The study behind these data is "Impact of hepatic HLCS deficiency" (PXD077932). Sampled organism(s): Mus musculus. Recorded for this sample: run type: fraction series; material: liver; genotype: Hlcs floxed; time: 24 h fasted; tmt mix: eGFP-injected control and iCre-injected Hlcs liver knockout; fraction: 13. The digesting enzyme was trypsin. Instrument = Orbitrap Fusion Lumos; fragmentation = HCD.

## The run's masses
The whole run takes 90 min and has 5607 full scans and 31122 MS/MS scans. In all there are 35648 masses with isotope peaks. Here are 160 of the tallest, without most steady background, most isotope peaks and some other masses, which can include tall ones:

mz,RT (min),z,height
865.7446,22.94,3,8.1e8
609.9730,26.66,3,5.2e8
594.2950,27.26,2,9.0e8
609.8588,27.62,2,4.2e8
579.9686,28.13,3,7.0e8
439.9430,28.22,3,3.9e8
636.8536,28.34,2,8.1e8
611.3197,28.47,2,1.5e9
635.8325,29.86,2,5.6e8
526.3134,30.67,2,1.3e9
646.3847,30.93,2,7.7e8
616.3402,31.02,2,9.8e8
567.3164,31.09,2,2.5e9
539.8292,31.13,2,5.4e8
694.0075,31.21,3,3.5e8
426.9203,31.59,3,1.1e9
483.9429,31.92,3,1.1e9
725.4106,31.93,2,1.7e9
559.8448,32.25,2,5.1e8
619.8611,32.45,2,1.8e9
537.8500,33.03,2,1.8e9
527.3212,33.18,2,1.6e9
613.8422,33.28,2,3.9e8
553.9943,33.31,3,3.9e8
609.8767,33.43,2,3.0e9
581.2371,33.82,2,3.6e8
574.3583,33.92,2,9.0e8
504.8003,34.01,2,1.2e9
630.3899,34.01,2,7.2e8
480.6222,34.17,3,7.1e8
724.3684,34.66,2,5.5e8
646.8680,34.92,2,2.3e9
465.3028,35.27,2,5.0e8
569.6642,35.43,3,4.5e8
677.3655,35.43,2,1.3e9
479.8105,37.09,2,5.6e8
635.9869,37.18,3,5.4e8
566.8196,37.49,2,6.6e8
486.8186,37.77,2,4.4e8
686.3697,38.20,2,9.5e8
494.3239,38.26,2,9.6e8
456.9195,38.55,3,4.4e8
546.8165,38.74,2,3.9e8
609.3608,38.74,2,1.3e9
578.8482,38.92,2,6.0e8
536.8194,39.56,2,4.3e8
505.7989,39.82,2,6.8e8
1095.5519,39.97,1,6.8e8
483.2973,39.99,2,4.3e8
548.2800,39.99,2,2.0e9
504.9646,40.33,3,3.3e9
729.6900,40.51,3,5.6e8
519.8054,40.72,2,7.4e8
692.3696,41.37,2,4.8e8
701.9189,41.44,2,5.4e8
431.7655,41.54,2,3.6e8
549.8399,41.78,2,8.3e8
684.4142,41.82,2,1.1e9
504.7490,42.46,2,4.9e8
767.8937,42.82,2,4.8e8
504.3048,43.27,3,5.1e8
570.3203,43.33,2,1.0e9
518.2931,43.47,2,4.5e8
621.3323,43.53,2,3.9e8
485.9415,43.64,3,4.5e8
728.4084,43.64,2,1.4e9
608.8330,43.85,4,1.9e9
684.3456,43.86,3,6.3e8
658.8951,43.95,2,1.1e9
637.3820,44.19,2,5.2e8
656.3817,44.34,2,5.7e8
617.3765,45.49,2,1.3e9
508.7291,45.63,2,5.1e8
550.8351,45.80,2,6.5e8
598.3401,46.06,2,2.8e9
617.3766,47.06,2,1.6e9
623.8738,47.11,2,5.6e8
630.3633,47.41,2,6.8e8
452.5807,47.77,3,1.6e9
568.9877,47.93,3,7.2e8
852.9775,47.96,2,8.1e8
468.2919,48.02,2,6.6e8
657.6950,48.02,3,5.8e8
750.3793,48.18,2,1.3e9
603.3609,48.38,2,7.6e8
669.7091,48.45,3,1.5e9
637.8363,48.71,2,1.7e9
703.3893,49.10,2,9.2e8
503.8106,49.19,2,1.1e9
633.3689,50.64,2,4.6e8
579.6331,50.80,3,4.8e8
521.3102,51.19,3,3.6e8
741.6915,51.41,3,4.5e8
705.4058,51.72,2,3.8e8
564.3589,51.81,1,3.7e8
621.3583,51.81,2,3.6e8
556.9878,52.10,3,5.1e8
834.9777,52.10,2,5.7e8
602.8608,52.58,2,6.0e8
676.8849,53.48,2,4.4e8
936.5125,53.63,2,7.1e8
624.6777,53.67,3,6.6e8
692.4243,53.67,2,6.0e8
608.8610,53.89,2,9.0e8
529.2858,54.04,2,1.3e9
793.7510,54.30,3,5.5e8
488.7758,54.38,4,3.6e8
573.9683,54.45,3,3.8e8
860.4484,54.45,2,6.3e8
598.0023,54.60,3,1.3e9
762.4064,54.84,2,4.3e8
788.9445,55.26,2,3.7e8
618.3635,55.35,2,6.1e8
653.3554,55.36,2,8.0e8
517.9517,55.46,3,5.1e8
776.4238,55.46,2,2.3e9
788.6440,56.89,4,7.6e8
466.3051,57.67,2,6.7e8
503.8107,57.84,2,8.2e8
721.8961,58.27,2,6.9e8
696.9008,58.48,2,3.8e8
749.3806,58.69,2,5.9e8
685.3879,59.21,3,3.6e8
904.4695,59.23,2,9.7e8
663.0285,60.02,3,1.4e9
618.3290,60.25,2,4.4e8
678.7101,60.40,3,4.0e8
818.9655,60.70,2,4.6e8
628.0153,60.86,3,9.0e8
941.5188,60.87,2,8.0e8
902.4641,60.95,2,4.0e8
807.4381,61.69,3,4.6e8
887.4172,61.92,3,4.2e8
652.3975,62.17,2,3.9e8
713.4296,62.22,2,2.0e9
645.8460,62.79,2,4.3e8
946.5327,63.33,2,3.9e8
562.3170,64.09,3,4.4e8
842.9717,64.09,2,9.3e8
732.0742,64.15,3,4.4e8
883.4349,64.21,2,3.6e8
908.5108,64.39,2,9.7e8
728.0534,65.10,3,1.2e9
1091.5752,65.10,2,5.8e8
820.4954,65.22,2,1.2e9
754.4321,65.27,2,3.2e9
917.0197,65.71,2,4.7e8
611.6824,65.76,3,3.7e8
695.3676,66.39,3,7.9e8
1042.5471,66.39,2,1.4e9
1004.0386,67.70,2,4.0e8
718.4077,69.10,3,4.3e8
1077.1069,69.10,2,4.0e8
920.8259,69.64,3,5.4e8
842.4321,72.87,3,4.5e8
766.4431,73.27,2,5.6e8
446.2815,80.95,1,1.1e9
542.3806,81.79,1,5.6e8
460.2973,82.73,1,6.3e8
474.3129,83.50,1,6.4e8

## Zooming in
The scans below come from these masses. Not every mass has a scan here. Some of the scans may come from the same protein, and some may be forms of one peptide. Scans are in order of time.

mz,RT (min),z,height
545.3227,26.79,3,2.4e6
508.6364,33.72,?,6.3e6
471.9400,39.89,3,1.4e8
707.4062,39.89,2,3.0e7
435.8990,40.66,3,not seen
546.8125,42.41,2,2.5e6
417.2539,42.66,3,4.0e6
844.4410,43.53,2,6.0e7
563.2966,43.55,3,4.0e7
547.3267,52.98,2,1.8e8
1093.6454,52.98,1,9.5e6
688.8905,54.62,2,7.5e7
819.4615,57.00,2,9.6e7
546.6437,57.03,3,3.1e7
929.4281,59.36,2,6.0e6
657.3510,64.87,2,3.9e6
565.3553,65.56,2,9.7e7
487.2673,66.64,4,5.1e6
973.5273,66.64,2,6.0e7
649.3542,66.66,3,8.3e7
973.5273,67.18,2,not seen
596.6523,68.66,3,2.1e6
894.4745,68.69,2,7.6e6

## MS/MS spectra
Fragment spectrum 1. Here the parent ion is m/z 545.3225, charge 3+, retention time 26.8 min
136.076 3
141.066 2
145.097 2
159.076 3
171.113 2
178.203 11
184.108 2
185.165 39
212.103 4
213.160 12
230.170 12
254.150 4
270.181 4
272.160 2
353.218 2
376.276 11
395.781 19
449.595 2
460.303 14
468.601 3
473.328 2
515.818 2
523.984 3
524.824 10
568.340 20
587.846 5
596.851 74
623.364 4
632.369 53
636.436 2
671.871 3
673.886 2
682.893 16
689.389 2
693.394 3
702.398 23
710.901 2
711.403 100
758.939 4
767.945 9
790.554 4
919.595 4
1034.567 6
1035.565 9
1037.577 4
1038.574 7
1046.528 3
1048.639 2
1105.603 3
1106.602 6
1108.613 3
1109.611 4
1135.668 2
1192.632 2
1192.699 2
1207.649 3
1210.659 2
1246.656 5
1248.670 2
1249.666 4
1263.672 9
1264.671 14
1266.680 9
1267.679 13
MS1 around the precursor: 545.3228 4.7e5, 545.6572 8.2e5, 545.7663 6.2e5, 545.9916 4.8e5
Peptide call: VLGTAGSEEGK[TMT6plex]K[TMT6plex]
Match confidence: secure
Source protein: Quinone oxidoreductase (Cryz, P47199)
Assignments: y1 = 376.276, y3 = 790.554, y3++ = 395.781, y4 = 919.595, y4++ = 460.303, y5 = 1048.639, y5++ = 524.824, y6 = 1135.668, y6++ = 568.340, y7 = 1192.699, y7++ = 596.851, y8++ = 632.369, y9++ = 682.893, y10++ = 711.403, y11++ = 767.945, b2 = 213.160, b3 = 270.181, y5-H2O++ = 515.818, y7-H2O++ = 587.846, y8-H2O++ = 623.364, y9-H2O++ = 673.886, y10-H2O++ = 702.398, y11-H2O++ = 758.939, b4-H2O = 353.218, a2 = 185.165, GT-H2O internal = 141.066, GT internal = 159.076, LG internal = 171.113, LGT-H2O internal = 254.150, LGT internal = 272.160, intact tag = 230.170

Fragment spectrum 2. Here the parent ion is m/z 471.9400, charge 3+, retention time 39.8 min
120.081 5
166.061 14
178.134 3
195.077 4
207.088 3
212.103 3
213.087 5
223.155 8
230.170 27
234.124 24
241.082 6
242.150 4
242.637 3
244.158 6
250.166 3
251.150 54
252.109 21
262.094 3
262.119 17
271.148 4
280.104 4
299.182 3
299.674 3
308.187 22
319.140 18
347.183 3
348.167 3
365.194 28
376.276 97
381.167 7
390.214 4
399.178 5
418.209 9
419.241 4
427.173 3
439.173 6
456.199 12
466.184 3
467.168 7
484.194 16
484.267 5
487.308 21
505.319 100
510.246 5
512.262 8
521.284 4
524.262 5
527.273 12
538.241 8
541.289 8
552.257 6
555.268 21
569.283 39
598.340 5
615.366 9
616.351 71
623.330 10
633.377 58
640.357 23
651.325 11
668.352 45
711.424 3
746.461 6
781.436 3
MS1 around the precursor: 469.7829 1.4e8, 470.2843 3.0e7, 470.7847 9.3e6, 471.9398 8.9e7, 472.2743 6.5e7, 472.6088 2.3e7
Peptide call: IHNFGVIQEK[TMT6plex]
Match confidence: secure
Source protein: Very long-chain specific acyl-CoA dehydrogenase, mitochondrial (Acadvl, P50544)
Assignments: y1 = 376.276, y2 = 505.319, y3 = 633.377, y4 = 746.461, b2 = 251.150, b3 = 365.194, b4 = 512.262, b5 = 569.283, b6 = 668.352, b7 = 781.436, y2-H2O = 487.308, y2-H2O++ = 244.158, y3-H2O = 615.366, y3-NH3 = 616.351, y3-H2O++ = 308.187, b3-H2O = 347.183, b3-NH3 = 348.167, b5-NH3 = 552.257, b6-NH3 = 651.325, a2 = 223.155, a4 = 484.267, a5 = 541.289, a6 = 640.357, NF-CO internal = 234.124, IQ internal = 242.150, HN internal = 252.109, NF internal = 262.119, NFG internal = 319.140, HNF internal = 399.178, NFGV internal = 418.209, HNFG internal = 456.199, immonium F = 120.081, intact tag = 230.170

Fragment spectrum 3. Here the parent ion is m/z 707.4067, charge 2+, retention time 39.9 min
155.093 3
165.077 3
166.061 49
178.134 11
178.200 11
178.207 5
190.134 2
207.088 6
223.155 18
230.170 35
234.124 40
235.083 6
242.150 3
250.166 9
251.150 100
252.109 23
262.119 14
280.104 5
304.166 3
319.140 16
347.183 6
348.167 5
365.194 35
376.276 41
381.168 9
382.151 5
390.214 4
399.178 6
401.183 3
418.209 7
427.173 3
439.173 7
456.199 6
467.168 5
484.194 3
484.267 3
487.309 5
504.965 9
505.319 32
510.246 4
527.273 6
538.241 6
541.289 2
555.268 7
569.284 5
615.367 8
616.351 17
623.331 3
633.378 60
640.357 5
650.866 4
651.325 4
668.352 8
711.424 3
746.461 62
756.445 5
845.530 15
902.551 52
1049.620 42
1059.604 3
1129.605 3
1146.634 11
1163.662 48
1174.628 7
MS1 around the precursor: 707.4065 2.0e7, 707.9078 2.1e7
The same neutral mass as scan 2, in a different charge state and at about the same time. Shared peaks include scan 2's b2, b3, b5, b6, y1, y2, y3 and y4.
Peptide call: IHNFGVIQEK[TMT6plex]
Match confidence: secure
Source protein: Very long-chain specific acyl-CoA dehydrogenase, mitochondrial (Acadvl, P50544)
Assignments: y1 = 376.276, y2 = 505.319, y3 = 633.378, y4 = 746.461, y5 = 845.530, y6 = 902.551, y7 = 1049.620, y8 = 1163.662, y9++ = 650.866, b2 = 251.150, b3 = 365.194, b5 = 569.284, b6 = 668.352, y2-H2O = 487.309, y3-H2O = 615.367, y3-NH3 = 616.351, y8-NH3 = 1146.634, b3-H2O = 347.183, b3-NH3 = 348.167, b6-NH3 = 651.325, a2 = 223.155, a5 = 541.289, a6 = 640.357, NF-CO internal = 234.124, IQ internal = 242.150, HN internal = 252.109, NF internal = 262.119, FGV internal = 304.166, NFG internal = 319.140, HNF internal = 399.178, NFGV internal = 418.209, HNFG internal = 456.199, intact tag = 230.170

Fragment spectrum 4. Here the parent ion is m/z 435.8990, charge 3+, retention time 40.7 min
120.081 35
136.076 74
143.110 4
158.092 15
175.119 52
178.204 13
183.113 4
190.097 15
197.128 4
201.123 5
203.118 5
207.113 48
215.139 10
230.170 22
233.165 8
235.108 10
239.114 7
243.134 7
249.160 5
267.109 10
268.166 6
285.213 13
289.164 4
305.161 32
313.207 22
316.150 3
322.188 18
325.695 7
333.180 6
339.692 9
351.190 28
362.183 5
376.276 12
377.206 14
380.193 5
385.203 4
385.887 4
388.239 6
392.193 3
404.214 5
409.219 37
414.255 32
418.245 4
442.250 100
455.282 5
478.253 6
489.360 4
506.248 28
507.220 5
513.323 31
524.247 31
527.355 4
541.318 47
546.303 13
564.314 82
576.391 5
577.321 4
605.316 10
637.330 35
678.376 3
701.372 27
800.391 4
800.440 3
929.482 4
Peptide call: [TMT6plex]-M[Oxidation]EVHELFR
Match confidence: secure
Source protein: Long-chain-fatty-acid--CoA ligase 1 (Acsl1, P41216)
Assignments: y1 = 175.119, y2 = 322.188, y4 = 564.314, y5 = 701.372, y5++ = 351.190, y6 = 800.440, y7 = 929.482, b1 = 377.206, b2 = 506.248, b3 = 605.316, y1-NH3 = 158.092, y2-NH3 = 305.161, y3-NH3 = 418.245, y4-H2O = 546.303, b2-CH4SO = 442.250, b3-CH4SO = 541.318, b4-CH4SO = 678.376, a2 = 478.253, a3 = 577.321, HEL-H2O internal = 362.183, HEL internal = 380.193, immonium F = 120.081, intact tag = 230.170

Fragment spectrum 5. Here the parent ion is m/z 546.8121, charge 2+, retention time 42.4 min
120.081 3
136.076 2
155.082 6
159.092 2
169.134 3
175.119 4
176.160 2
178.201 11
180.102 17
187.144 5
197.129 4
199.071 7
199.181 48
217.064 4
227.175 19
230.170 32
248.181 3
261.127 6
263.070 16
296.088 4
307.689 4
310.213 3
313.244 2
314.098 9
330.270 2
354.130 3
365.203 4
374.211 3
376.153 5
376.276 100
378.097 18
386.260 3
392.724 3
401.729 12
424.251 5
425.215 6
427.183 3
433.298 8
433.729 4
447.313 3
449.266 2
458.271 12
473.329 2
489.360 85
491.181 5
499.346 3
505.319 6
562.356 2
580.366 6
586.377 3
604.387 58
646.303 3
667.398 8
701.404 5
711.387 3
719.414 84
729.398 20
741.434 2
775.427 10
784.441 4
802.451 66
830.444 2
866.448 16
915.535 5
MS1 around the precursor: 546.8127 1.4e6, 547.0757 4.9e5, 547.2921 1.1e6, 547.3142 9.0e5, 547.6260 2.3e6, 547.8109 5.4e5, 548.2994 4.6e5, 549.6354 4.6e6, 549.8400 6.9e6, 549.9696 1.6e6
Peptide call: LLM[Oxidation]DDLK[TMT6plex]
Match confidence: secure
Source protein: Long-chain-fatty-acid--CoA ligase 1 (Acsl1, P41216)
Assignments: y1 = 376.276, y2 = 489.360, y3 = 604.387, y4 = 719.414, y5 = 866.448, y5++ = 433.729, b2 = 227.175, b3 = 374.211, y3-H2O = 586.377, y4-H2O = 701.404, y5-CH4SO = 802.451, y5-CH4SO++ = 401.729, y5-NH3++ = 425.215, y6-CH4SO = 915.535, b3-CH4SO = 310.213, a2 = 199.181, LM[Oxidation] internal = 261.127, M[Oxidation]D internal = 263.070, LM[Oxidation]D internal = 376.153, M[Oxidation]DD internal = 378.097, LM[Oxidation]DD internal = 491.181, intact tag = 230.170

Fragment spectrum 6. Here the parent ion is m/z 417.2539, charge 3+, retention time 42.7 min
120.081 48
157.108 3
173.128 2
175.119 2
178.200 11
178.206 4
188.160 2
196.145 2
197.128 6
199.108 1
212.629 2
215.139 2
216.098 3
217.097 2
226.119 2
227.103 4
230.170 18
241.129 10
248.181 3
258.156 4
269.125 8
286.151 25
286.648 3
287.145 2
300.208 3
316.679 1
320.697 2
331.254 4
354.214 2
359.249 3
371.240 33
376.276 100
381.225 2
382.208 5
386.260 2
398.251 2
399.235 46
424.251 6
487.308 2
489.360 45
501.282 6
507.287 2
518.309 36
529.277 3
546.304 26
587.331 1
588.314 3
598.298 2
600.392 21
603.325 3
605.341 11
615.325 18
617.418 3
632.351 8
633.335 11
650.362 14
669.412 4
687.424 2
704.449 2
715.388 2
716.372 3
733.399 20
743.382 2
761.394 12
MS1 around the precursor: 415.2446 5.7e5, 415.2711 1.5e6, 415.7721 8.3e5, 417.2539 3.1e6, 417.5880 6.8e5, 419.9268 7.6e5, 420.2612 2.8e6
Peptide call: RELFSQIK[TMT6plex]
Match confidence: secure
Source protein: Thiol S-methyltransferase TMT1B (Tmt1b, Q9DD20)
Assignments: y1 = 376.276, y2 = 489.360, y3 = 617.418, y4 = 704.449, b2 = 286.151, b3 = 399.235, b4 = 546.304, b5 = 633.335, b6 = 761.394, y1-NH3 = 359.249, y3-NH3 = 600.392, y4-NH3 = 687.424, b2-NH3 = 269.125, b3-H2O = 381.225, b3-NH3 = 382.208, b4-NH3 = 529.277, b5-H2O = 615.325, b6-H2O = 743.382, a2 = 258.156, a3 = 371.240, a4 = 518.309, a5 = 605.341, a6 = 733.399, SQ internal = 216.098, immonium F = 120.081, intact tag = 230.170

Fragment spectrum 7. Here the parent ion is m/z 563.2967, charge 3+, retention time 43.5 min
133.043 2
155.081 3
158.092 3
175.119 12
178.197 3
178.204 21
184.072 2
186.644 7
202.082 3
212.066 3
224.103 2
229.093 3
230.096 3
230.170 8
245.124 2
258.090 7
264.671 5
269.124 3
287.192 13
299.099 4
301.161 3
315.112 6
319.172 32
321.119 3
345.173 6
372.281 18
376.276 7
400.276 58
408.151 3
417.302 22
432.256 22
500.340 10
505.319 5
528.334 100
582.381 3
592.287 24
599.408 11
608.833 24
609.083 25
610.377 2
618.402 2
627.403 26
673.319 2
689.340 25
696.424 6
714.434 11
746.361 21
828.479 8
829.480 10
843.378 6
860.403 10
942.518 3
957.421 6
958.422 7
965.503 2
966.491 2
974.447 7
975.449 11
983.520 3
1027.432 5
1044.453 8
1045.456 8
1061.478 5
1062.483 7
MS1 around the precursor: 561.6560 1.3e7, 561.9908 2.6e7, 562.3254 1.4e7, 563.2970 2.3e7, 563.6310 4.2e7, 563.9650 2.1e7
Peptide call: [TMT6plex]-GIQVSNNGPC[Carbamidomethyl]LGSR
Match confidence: secure
Source protein: Long-chain-fatty-acid--CoA ligase 1 (Acsl1, P41216)
Assignments: y1 = 175.119, y3 = 319.172, y4 = 432.256, y5 = 592.287, y6 = 689.340, y6++ = 345.173, y7 = 746.361, y8 = 860.403, y9 = 974.447, y10 = 1061.478, b1 = 287.192, b2 = 400.276, b3 = 528.334, b4 = 627.403, b5 = 714.434, b6 = 828.479, b7 = 942.518, y1-NH3 = 158.092, y2-NH3 = 245.124, y3-H2O = 301.161, y8-NH3 = 843.378, y9-NH3 = 957.421, y10-NH3 = 1044.453, b4-NH3 = 610.377, b5-H2O = 696.424, a2 = 372.281, a3 = 500.340, a4 = 599.408, GP internal = 155.081, SN-H2O internal = 184.072, SN internal = 202.082, NN internal = 229.093, PC[Carbamidomethyl]-CO internal = 230.096, PC[Carbamidomethyl] internal = 258.090, NGP internal = 269.124, GPC[Carbamidomethyl] internal = 315.112, immonium C(cam) = 133.043, intact tag = 230.170, y9-NH3 iso1 = 958.422, y10-NH3 iso1 = 1045.456

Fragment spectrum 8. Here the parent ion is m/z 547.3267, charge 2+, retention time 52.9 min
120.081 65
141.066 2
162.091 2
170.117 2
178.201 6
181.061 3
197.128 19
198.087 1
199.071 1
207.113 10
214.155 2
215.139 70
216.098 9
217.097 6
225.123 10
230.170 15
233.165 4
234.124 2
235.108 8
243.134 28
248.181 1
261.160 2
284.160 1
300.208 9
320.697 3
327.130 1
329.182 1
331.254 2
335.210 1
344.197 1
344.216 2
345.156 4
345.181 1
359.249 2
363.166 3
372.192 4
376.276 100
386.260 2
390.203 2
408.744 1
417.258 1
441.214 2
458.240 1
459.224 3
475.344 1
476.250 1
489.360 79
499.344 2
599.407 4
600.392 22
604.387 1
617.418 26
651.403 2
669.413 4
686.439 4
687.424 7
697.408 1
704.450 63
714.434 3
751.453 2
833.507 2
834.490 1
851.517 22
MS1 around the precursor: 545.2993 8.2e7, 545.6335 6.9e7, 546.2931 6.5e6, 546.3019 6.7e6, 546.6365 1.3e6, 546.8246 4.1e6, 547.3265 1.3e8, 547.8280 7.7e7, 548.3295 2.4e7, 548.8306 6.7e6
Against scan 6, the neutral mass is about 156.10 Da lighter. Recurring here: scan 6's y1, y2, y3 and y4. Moved by the same mass: scan 6's b3 to 243.134 (b2 here), b4 to 390.203 (b3 here).
Peptide call: ELFSQIK[TMT6plex]
Match confidence: secure
Source protein: Thiol S-methyltransferase TMT1B (Tmt1b, Q9DD20)
Assignments: y1 = 376.276, y2 = 489.360, y3 = 617.418, y4 = 704.450, y5 = 851.517, b2 = 243.134, b3 = 390.203, y1-NH3 = 359.249, y3-H2O = 599.407, y3-NH3 = 600.392, y4-H2O = 686.439, y4-NH3 = 687.424, y4-NH3++ = 344.216, y5-H2O = 833.507, y5-NH3 = 834.490, y5-H2O++ = 417.258, b2-H2O = 225.123, b3-H2O = 372.192, b4-H2O = 459.224, a2 = 215.139, SQ-H2O internal = 198.087, FS-CO internal = 207.113, SQ internal = 216.098, FS-H2O internal = 217.097, LF-CO internal = 233.165, FS internal = 235.108, LF internal = 261.160, SQI internal = 329.182, FSQ-H2O internal = 345.156, FSQ internal = 363.166, LFSQ internal = 476.250, immonium F = 120.081, intact tag = 230.170

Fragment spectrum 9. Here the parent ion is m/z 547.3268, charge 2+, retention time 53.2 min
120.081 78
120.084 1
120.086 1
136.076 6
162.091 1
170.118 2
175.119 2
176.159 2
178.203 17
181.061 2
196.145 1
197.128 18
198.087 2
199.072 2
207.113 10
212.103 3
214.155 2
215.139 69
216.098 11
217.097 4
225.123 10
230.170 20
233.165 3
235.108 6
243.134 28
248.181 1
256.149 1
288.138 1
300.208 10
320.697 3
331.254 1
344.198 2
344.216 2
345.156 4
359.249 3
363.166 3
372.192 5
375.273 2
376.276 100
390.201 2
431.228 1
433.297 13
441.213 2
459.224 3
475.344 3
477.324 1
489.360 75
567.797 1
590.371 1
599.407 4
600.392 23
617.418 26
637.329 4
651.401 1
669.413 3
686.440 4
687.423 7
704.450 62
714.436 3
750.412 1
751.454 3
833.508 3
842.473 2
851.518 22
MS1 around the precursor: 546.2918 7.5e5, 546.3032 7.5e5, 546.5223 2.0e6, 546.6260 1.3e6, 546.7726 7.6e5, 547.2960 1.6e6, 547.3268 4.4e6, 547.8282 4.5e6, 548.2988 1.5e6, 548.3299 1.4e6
The same precursor as scan 8 and at about the same time. Shared peaks include that scan's b2, b3, y1, y2, y3, y4 and y5.
Peptide call: ELFSQIK[TMT6plex]
Match confidence: secure
Source protein: Thiol S-methyltransferase TMT1B (Tmt1b, Q9DD20)
Assignments: y1 = 376.276, y2 = 489.360, y3 = 617.418, y4 = 704.450, y5 = 851.518, b2 = 243.134, b3 = 390.201, y1-NH3 = 359.249, y3-H2O = 599.407, y3-NH3 = 600.392, y4-H2O = 686.440, y4-NH3 = 687.423, y4-NH3++ = 344.216, y5-H2O = 833.508, b2-H2O = 225.123, b3-H2O = 372.192, b4-H2O = 459.224, a2 = 215.139, SQ-H2O internal = 198.087, FS-CO internal = 207.113, SQ internal = 216.098, FS-H2O internal = 217.097, FS internal = 235.108, FSQ-H2O internal = 345.156, FSQ internal = 363.166, immonium F = 120.081, intact tag = 230.170

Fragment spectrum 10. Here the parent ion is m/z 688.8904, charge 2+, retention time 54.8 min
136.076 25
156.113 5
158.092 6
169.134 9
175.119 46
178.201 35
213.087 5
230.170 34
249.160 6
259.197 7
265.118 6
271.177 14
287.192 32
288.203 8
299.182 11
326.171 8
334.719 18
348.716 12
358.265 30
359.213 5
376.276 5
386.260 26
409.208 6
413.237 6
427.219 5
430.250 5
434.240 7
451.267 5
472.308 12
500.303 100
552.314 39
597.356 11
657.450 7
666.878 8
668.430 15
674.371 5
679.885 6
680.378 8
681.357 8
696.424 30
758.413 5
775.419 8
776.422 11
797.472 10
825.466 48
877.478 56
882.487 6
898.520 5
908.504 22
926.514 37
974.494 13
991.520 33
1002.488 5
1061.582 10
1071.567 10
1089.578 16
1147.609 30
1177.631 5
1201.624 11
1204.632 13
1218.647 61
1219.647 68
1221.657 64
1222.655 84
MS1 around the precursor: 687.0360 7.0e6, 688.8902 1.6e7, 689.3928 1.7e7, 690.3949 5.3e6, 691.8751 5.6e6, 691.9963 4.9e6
Peptide call: [TMT6plex]-GVNPVETYIR
Match confidence: secure
Source protein: Quinone oxidoreductase (Cryz, P47199)
Assignments: y1 = 175.119, y2 = 288.203, y3 = 451.267, y4 = 552.314, y5 = 681.357, y7 = 877.478, y8 = 991.520, b1 = 287.192, b2 = 386.260, b3 = 500.303, b4 = 597.356, b5 = 696.424, b6 = 825.466, b7 = 926.514, b8 = 1089.578, y1-NH3 = 158.092, y2-NH3 = 271.177, y3-NH3 = 434.240, y8-NH3 = 974.494, b7-H2O = 908.504, b8-H2O = 1071.567, a1 = 259.197, a2 = 358.265, a3 = 472.308, a5 = 668.430, a6 = 797.472, a7 = 898.520, a8 = 1061.582, precursor-H2O++ = 679.885, precursor-NH3++ = 680.378, TY internal = 265.118, PVE internal = 326.171, PVET internal = 427.219, immonium Y = 136.076, intact tag = 230.170

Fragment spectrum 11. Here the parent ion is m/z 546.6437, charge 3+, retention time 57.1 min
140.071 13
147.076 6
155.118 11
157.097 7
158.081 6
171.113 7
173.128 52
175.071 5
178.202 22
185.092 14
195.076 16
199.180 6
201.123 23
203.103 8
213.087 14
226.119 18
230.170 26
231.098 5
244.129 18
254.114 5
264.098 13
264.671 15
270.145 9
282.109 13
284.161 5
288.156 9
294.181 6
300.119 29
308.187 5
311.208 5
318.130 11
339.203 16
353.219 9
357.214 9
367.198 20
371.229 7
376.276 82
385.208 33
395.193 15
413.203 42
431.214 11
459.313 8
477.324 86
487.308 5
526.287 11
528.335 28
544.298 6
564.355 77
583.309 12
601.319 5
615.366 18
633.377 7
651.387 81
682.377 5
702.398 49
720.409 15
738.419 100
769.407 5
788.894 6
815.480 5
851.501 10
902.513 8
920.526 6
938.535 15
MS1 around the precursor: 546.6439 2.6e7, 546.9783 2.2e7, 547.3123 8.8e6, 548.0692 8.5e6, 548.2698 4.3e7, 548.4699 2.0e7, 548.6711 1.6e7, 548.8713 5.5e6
Peptide call: ETSIIGVSLSSSTK[TMT6plex]
Match confidence: secure
Source protein: Quinone oxidoreductase (Cryz, P47199)
Assignments: y1 = 376.276, y2 = 477.324, y3 = 564.355, y4 = 651.387, y5 = 738.419, y6 = 851.501, y7 = 938.535, b2 = 231.098, b3 = 318.130, b4 = 431.214, b5 = 544.298, b6 = 601.319, y2-H2O = 459.313, y4-H2O = 633.377, y5-H2O = 720.409, y7-H2O = 920.526, b2-H2O = 213.087, b3-H2O = 300.119, b4-H2O = 413.203, b5-H2O = 526.287, b6-H2O = 583.309, b7-H2O = 682.377, b8-H2O = 769.407, a2 = 203.103, SS-CO internal = 147.076, GV internal = 157.097, IG internal = 171.113, SI-CO internal = 173.128, SS internal = 175.071, SI internal = 201.123, GVS-H2O internal = 226.119, GVS internal = 244.129, SLS-H2O internal = 270.145, SLS internal = 288.156, IGVS internal = 357.214, SIIG internal = 371.229, intact tag = 230.170

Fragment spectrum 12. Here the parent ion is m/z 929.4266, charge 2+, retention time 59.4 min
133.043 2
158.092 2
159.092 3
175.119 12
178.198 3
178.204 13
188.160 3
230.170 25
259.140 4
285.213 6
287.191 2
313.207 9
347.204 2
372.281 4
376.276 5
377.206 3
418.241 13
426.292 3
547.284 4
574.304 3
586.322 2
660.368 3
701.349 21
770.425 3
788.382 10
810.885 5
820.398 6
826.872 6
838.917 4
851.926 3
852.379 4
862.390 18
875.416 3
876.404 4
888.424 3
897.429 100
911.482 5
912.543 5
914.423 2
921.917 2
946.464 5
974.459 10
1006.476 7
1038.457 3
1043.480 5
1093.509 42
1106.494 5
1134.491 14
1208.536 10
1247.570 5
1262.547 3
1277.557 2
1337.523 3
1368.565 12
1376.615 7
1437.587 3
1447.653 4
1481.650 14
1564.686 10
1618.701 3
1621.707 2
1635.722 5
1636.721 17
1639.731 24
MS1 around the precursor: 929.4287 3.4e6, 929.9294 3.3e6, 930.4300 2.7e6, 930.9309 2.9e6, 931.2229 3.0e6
Peptide call: [TMT6plex]-M[Oxidation]LC[Carbamidomethyl]DSWC[Carbamidomethyl]IEAATR
Match confidence: secure
Source protein: Very long-chain specific acyl-CoA dehydrogenase, mitochondrial (Acadvl, P50544)
Assignments: y1 = 175.119, y3 = 347.204, y4 = 418.241, y5 = 547.284, y6 = 660.368, y7 = 820.398, y8 = 1006.476, y9 = 1093.509, y10 = 1208.536, y11 = 1368.565, y12 = 1481.650, b1 = 377.206, b5 = 852.379, b6 = 1038.457, y1-NH3 = 158.092, y2-NH3 = 259.140, b2-CH4SO = 426.292, b3-CH4SO = 586.322, b4-CH4SO = 701.349, b5-CH4SO = 788.382, b6-CH4SO = 974.459, b7-CH4SO = 1134.491, b8-CH4SO = 1247.570, b9-CH4SO = 1376.615, b10-CH4SO = 1447.653, b11-H2O = 1564.686, precursor-CH4SO++ = 897.429, immonium C(cam) = 133.043, immonium W = 159.092, intact tag = 230.170

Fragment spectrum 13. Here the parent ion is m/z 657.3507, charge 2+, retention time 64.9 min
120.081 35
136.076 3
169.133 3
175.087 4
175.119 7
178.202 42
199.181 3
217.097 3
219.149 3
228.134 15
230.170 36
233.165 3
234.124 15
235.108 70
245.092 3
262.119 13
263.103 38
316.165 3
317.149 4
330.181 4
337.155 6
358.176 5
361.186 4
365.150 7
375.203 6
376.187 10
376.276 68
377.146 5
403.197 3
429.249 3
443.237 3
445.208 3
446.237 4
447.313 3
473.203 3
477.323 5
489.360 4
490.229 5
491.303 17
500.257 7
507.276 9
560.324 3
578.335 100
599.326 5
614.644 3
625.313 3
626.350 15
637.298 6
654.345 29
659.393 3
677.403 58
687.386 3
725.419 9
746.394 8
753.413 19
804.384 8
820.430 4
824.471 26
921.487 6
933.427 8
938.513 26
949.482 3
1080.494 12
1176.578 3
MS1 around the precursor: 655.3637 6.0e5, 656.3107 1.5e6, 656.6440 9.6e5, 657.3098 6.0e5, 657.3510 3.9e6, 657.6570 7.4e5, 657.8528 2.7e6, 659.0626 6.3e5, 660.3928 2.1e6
Peptide call: DFINFVSDK[TMT6plex]
Match confidence: secure
Source protein: Thioredoxin-related transmembrane protein 1 (Tmx1, Q8VBT0)
Assignments: y1 = 376.276, y2 = 491.303, y3 = 578.335, y4 = 677.403, y5 = 824.471, y6 = 938.513, b2 = 263.103, b3 = 376.187, b4 = 490.229, b5 = 637.298, y3-H2O = 560.324, y4-H2O = 659.393, y6-NH3 = 921.487, b2-H2O = 245.092, b3-H2O = 358.176, b4-NH3 = 473.203, a2 = 235.108, IN internal = 228.134, NF-CO internal = 234.124, NF internal = 262.119, NFV internal = 361.186, FIN internal = 375.203, immonium F = 120.081, intact tag = 230.170

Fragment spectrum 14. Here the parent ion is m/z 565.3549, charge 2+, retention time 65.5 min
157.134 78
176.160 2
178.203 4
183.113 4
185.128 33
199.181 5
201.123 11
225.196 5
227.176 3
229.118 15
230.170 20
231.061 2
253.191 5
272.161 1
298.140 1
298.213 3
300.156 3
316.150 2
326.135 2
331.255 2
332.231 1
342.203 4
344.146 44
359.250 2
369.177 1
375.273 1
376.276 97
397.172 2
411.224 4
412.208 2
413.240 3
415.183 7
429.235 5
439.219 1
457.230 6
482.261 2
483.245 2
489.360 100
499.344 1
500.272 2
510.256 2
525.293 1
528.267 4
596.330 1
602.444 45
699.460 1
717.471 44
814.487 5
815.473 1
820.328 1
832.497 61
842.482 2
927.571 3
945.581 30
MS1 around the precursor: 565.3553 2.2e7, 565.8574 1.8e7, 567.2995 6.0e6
Peptide call: AILDDLLK[TMT6plex]
Match confidence: secure
Source protein: Long-chain-fatty-acid--CoA ligase 1 (Acsl1, P41216)
Assignments: y1 = 376.276, y2 = 489.360, y3 = 602.444, y4 = 717.471, y5 = 832.497, y6 = 945.581, b2 = 185.128, b3 = 298.213, b4 = 413.240, b5 = 528.267, y1-NH3 = 359.250, y4-H2O = 699.460, y5-H2O = 814.487, y5-NH3 = 815.473, y6-H2O = 927.571, b5-H2O = 510.256, a2 = 157.134, a5 = 500.272, IL-CO internal = 199.181, LD-CO internal = 201.123, IL internal = 227.176, LD internal = 229.118, DD internal = 231.061, ILD internal = 342.203, LDD internal = 344.146, ILDD internal = 457.230, intact tag = 230.170

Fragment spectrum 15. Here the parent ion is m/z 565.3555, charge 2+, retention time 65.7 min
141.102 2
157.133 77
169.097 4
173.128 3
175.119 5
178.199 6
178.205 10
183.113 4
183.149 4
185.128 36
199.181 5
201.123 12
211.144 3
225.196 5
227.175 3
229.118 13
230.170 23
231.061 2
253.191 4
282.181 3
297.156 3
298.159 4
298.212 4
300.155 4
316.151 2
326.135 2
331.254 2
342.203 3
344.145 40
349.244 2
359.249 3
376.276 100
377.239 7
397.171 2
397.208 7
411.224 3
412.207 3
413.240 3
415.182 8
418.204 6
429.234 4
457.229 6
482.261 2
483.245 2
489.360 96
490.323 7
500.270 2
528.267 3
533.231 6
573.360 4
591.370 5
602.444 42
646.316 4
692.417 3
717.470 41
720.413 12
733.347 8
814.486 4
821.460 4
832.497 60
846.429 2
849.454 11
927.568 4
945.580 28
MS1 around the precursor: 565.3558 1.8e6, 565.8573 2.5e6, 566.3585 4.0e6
Same precursor as scan 14 and at about the same time. Shared peaks include scan 14's b4, b5, y1, y2, y3, y4, y5 and y6.
Peptide call: AILDDLLK[TMT6plex]
Match confidence: secure
Source protein: Long-chain-fatty-acid--CoA ligase 1 (Acsl1, P41216)
Assignments: y1 = 376.276, y2 = 489.360, y3 = 602.444, y4 = 717.470, y5 = 832.497, y6 = 945.580, b2 = 185.128, b3 = 298.212, b4 = 413.240, b5 = 528.267, y1-NH3 = 359.249, y5-H2O = 814.486, y6-H2O = 927.568, a2 = 157.133, a5 = 500.270, IL-CO internal = 199.181, LD-CO internal = 201.123, IL internal = 227.175, LD internal = 229.118, DD internal = 231.061, ILD internal = 342.203, LDD internal = 344.145, ILDD internal = 457.229, intact tag = 230.170

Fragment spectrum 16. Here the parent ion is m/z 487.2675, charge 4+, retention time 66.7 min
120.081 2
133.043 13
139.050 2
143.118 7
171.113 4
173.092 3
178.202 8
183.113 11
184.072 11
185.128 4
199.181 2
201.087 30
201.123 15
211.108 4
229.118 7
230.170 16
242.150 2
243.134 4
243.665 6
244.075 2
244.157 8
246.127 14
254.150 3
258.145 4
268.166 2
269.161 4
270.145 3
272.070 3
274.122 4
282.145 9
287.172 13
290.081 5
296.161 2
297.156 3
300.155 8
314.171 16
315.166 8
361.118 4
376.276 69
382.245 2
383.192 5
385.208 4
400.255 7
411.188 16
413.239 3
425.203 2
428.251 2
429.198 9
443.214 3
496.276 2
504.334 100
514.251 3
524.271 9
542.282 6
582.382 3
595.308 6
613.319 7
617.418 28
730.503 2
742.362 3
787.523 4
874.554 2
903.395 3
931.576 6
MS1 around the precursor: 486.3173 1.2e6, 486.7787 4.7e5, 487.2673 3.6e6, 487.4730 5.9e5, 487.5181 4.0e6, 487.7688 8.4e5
Peptide call: EVAELAEC[Carbamidomethyl]IGSGLIQK[TMT6plex]
Match confidence: secure
Source protein: Long-chain-fatty-acid--CoA ligase 1 (Acsl1, P41216)
Assignments: y1 = 376.276, y2 = 504.334, y3 = 617.418, y4 = 730.503, y5 = 787.523, y6 = 874.554, y7 = 931.576, b2 = 229.118, b3 = 300.155, b4 = 429.198, b5 = 542.282, b6 = 613.319, b7 = 742.362, y2-NH3++ = 244.157, b2-H2O = 211.108, b3-H2O = 282.145, b4-H2O = 411.188, b5-H2O = 524.271, b6-H2O = 595.308, a2 = 201.123, VA-CO internal = 143.118, VA internal = 171.113, AE-CO internal = 173.092, LA internal = 185.128, AE internal = 201.087, IQ internal = 242.150, EL internal = 243.134, C[Carbamidomethyl]I-CO internal = 246.127, IGS internal = 258.145, EC[Carbamidomethyl]-H2O internal = 272.070, C[Carbamidomethyl]I internal = 274.122, EC[Carbamidomethyl] internal = 290.081, AEL-H2O internal = 296.161, AEL internal = 314.171, IGSG internal = 315.166, AEC[Carbamidomethyl] internal = 361.118, AELA internal = 385.208, VAEL internal = 413.239, ELAE internal = 443.214, immonium C(cam) = 133.043, intact tag = 230.170

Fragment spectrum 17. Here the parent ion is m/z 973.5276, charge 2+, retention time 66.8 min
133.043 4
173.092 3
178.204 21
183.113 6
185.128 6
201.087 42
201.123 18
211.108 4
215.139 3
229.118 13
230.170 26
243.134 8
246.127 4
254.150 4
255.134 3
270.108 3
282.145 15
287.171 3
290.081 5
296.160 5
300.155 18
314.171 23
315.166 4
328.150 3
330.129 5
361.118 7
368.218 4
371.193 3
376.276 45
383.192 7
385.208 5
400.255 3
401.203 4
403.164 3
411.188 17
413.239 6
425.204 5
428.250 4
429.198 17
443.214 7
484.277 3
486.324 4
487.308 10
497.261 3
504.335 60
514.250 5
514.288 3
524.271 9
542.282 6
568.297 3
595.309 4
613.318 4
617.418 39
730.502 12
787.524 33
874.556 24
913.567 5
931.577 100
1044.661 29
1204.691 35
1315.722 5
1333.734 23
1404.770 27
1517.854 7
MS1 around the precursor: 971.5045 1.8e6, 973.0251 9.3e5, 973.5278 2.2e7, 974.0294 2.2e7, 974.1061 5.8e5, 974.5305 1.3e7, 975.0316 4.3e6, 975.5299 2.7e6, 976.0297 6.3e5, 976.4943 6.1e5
The same neutral mass as scan 16, in a different charge state and at about the same time. The peaks in common include scan 16's b6, y1, y2, y3, y4, y5, y6 and y7.
Peptide call: EVAELAEC[Carbamidomethyl]IGSGLIQK[TMT6plex]
Match confidence: secure
Source protein: Long-chain-fatty-acid--CoA ligase 1 (Acsl1, P41216)
Assignments: y1 = 376.276, y2 = 504.335, y3 = 617.418, y4 = 730.502, y5 = 787.524, y6 = 874.556, y7 = 931.577, y8 = 1044.661, y9 = 1204.691, y10 = 1333.734, y11 = 1404.770, y12 = 1517.854, b2 = 229.118, b3 = 300.155, b4 = 429.198, b5 = 542.282, b6 = 613.318, y2-H2O = 486.324, y2-NH3 = 487.308, y7-H2O = 913.567, y10-H2O = 1315.722, b2-H2O = 211.108, b3-H2O = 282.145, b4-H2O = 411.188, b5-H2O = 524.271, b6-H2O = 595.309, a2 = 201.123, a4 = 401.203, a5 = 514.288, AE-CO internal = 173.092, LA internal = 185.128, AE internal = 201.087, EL-CO internal = 215.139, EL internal = 243.134, EC[Carbamidomethyl] internal = 290.081, AEL-H2O internal = 296.160, AEL internal = 314.171, IGSG internal = 315.166, AEC[Carbamidomethyl] internal = 361.118, AELA internal = 385.208, EC[Carbamidomethyl]I internal = 403.164, VAEL internal = 413.239, ELAE internal = 443.214, immonium C(cam) = 133.043, intact tag = 230.170

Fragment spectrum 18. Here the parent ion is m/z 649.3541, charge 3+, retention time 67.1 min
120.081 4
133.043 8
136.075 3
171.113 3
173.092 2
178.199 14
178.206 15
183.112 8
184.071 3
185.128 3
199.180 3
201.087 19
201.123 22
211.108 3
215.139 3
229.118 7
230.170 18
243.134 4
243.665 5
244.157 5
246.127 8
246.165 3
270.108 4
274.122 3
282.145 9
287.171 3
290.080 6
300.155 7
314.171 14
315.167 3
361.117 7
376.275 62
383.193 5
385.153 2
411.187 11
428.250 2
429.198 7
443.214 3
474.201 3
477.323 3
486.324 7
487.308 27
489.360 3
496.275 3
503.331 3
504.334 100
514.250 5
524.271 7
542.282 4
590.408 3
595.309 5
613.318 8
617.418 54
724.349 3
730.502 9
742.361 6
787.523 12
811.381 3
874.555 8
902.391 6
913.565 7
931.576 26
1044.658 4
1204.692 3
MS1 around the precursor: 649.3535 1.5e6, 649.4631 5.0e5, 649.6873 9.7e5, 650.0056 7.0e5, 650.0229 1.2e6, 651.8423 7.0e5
The same neutral mass as scan 17, in a different charge state and at about the same time. The peaks in common include scan 17's y2, y3, y4, y5, y6, y7, y8 and y9.
Peptide call: EVAELAEC[Carbamidomethyl]IGSGLIQK[TMT6plex]
Match confidence: secure
Source protein: Long-chain-fatty-acid--CoA ligase 1 (Acsl1, P41216)
Assignments: y1 = 376.275, y2 = 504.334, y3 = 617.418, y4 = 730.502, y5 = 787.523, y6 = 874.555, y7 = 931.576, y8 = 1044.658, y9 = 1204.692, b2 = 229.118, b3 = 300.155, b4 = 429.198, b5 = 542.282, b6 = 613.318, b7 = 742.361, b8 = 902.391, y2-H2O = 486.324, y2-NH3 = 487.308, y2-NH3++ = 244.157, y7-H2O = 913.565, b2-H2O = 211.108, b3-H2O = 282.145, b4-H2O = 411.187, b5-H2O = 524.271, b6-H2O = 595.309, b7-H2O = 724.349, a2 = 201.123, VA internal = 171.113, AE-CO internal = 173.092, LA internal = 185.128, AE internal = 201.087, EL-CO internal = 215.139, EL internal = 243.134, C[Carbamidomethyl]I-CO internal = 246.127, C[Carbamidomethyl]I internal = 274.122, EC[Carbamidomethyl] internal = 290.080, AEL internal = 314.171, IGSG internal = 315.167, AEC[Carbamidomethyl] internal = 361.117, ELAE internal = 443.214, LAEC[Carbamidomethyl] internal = 474.201, immonium C(cam) = 133.043, intact tag = 230.170

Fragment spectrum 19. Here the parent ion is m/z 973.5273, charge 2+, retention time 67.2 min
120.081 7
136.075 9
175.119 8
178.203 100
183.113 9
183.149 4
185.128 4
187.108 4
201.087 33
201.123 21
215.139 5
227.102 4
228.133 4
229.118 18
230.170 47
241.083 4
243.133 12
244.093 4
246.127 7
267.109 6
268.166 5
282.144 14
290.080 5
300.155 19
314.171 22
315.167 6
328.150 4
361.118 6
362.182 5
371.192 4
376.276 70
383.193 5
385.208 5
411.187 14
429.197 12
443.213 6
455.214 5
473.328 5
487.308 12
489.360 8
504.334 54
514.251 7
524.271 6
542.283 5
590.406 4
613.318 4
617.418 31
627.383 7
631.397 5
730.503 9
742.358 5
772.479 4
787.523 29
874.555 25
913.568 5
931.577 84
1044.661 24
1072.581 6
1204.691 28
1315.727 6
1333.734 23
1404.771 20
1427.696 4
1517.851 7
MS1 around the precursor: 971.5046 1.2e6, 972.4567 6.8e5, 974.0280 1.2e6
Same neutral mass as scan 18, in a different charge state and at about the same time. The peaks in common include scan 18's y2, y3, y4, y5, y6, y7, y8 and y9.
Peptide call: EVAELAEC[Carbamidomethyl]IGSGLIQK[TMT6plex]
Match confidence: secure
Source protein: Long-chain-fatty-acid--CoA ligase 1 (Acsl1, P41216)
Assignments: y1 = 376.276, y2 = 504.334, y3 = 617.418, y4 = 730.503, y5 = 787.523, y6 = 874.555, y7 = 931.577, y8 = 1044.661, y9 = 1204.691, y10 = 1333.734, y11 = 1404.771, y12 = 1517.851, b2 = 229.118, b3 = 300.155, b4 = 429.197, b5 = 542.283, b6 = 613.318, b7 = 742.358, y2-NH3 = 487.308, y7-H2O = 913.568, y10-H2O = 1315.727, b3-H2O = 282.144, b4-H2O = 411.187, b5-H2O = 524.271, a2 = 201.123, LA internal = 185.128, AE internal = 201.087, EL-CO internal = 215.139, EL internal = 243.133, EC[Carbamidomethyl] internal = 290.080, AEL internal = 314.171, IGSG internal = 315.167, AEC[Carbamidomethyl] internal = 361.118, AELA internal = 385.208, ELAE internal = 443.213, intact tag = 230.170

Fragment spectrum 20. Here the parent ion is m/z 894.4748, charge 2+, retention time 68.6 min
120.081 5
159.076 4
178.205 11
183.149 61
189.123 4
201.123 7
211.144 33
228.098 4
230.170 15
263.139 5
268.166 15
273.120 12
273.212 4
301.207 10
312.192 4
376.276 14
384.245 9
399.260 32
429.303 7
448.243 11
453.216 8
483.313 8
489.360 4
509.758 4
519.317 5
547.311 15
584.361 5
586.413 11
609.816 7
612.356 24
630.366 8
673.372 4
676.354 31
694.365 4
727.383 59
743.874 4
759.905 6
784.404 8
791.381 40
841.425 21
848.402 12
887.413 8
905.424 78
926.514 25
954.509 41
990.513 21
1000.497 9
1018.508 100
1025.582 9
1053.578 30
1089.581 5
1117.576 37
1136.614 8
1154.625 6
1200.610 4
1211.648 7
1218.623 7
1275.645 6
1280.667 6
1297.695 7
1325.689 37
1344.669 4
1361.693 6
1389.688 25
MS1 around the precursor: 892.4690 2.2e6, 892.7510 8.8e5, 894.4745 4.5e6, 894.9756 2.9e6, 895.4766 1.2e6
Peptide call: [TMT6plex]-AM[Oxidation]VEN[Deamidated]GGLVTGNPLGI
Match confidence: secure
Source protein: Very long-chain specific acyl-CoA dehydrogenase, mitochondrial (Acadvl, P50544)
Assignments: y2 = 189.123, y4 = 399.260, b1 = 301.207, b2 = 448.243, b3 = 547.311, b4 = 676.354, b5 = 791.381, b6 = 848.402, b7 = 905.424, b8 = 1018.508, b9 = 1117.576, b10 = 1218.623, b11 = 1275.645, b12 = 1389.688, b2-CH4SO = 384.245, b3-CH4SO = 483.313, b4-CH4SO = 612.356, b5-CH4SO = 727.383, b6-CH4SO = 784.404, b7-CH4SO = 841.425, b7-H2O = 887.413, b8-CH4SO = 954.509, b8-H2O = 1000.497, b9-CH4SO = 1053.578, b10-CH4SO = 1154.625, b10-H2O = 1200.610, b11-CH4SO = 1211.648, b12-CH4SO = 1325.689, a1 = 273.212, a3 = 519.317, a8 = 990.513, a9 = 1089.581, a12 = 1361.693, TG internal = 159.076, PL-CO internal = 183.149, VT internal = 201.123, PL internal = 211.144, PLG internal = 268.166, TGN internal = 273.120, intact tag = 230.170

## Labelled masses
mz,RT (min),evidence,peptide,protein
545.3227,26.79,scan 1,VLGTAGSEEGK[TMT6plex]K[TMT6plex],Cryz
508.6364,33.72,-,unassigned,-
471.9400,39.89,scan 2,IHNFGVIQEK[TMT6plex],Acadvl
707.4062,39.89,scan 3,IHNFGVIQEK[TMT6plex],Acadvl
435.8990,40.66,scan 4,[TMT6plex]-M[Oxidation]EVHELFR,Acsl1
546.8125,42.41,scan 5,LLM[Oxidation]DDLK[TMT6plex],Acsl1
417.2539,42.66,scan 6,RELFSQIK[TMT6plex],Tmt1b
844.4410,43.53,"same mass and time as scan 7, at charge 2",[TMT6plex]-GIQVSNNGPC[Carbamidomethyl]LGSR,Acsl1
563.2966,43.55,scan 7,[TMT6plex]-GIQVSNNGPC[Carbamidomethyl]LGSR,Acsl1
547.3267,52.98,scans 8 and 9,ELFSQIK[TMT6plex],Tmt1b
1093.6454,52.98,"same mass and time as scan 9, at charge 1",ELFSQIK[TMT6plex],Tmt1b
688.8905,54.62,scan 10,[TMT6plex]-GVNPVETYIR,Cryz
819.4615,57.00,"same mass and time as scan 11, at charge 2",ETSIIGVSLSSSTK[TMT6plex],Cryz
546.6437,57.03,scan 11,ETSIIGVSLSSSTK[TMT6plex],Cryz
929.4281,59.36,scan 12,[TMT6plex]-M[Oxidation]LC[Carbamidomethyl]DSWC[Carbamidomethyl]IEAATR,Acadvl
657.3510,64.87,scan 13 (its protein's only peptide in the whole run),DFINFVSDK[TMT6plex],Tmx1 (rests on one peptide)
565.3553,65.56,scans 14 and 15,AILDDLLK[TMT6plex],Acsl1
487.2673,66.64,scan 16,EVAELAEC[Carbamidomethyl]IGSGLIQK[TMT6plex],Acsl1
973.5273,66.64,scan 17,EVAELAEC[Carbamidomethyl]IGSGLIQK[TMT6plex],Acsl1
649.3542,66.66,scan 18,EVAELAEC[Carbamidomethyl]IGSGLIQK[TMT6plex],Acsl1
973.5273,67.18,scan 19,EVAELAEC[Carbamidomethyl]IGSGLIQK[TMT6plex],Acsl1
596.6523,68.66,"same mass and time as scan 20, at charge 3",[TMT6plex]-AM[Oxidation]VEN[Deamidated]GGLVTGNPLGI,Acadvl
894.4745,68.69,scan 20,[TMT6plex]-AM[Oxidation]VEN[Deamidated]GGLVTGNPLGI,Acadvl

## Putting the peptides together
- Scans 1, 10 and 11: 3 peptides of Quinone oxidoreductase (Cryz, P47199). These scans cover residues 46-55, 176-187 and 265-278 of its 331 residues.
- Scans 2, 3, 12 and 20: 3 peptides of Very long-chain specific acyl-CoA dehydrogenase, mitochondrial (Acadvl, P50544). These scans cover residues 374-383, 602-614 and 641-656 of its 656 residues.
- Scans 4, 5, 7, 14, 15, 16, 17, 18 and 19: 5 peptides of Long-chain-fatty-acid--CoA ligase 1 (Acsl1, P41216). These scans cover residues 1-8, 100-113, 126-141, 351-357 and 634-641 of its 699 residues.
- Scans 6, 8 and 9: 2 peptides of Thiol S-methyltransferase TMT1B (Tmt1b, Q9DD20). These scans cover residues 56-63 of its 244 residues.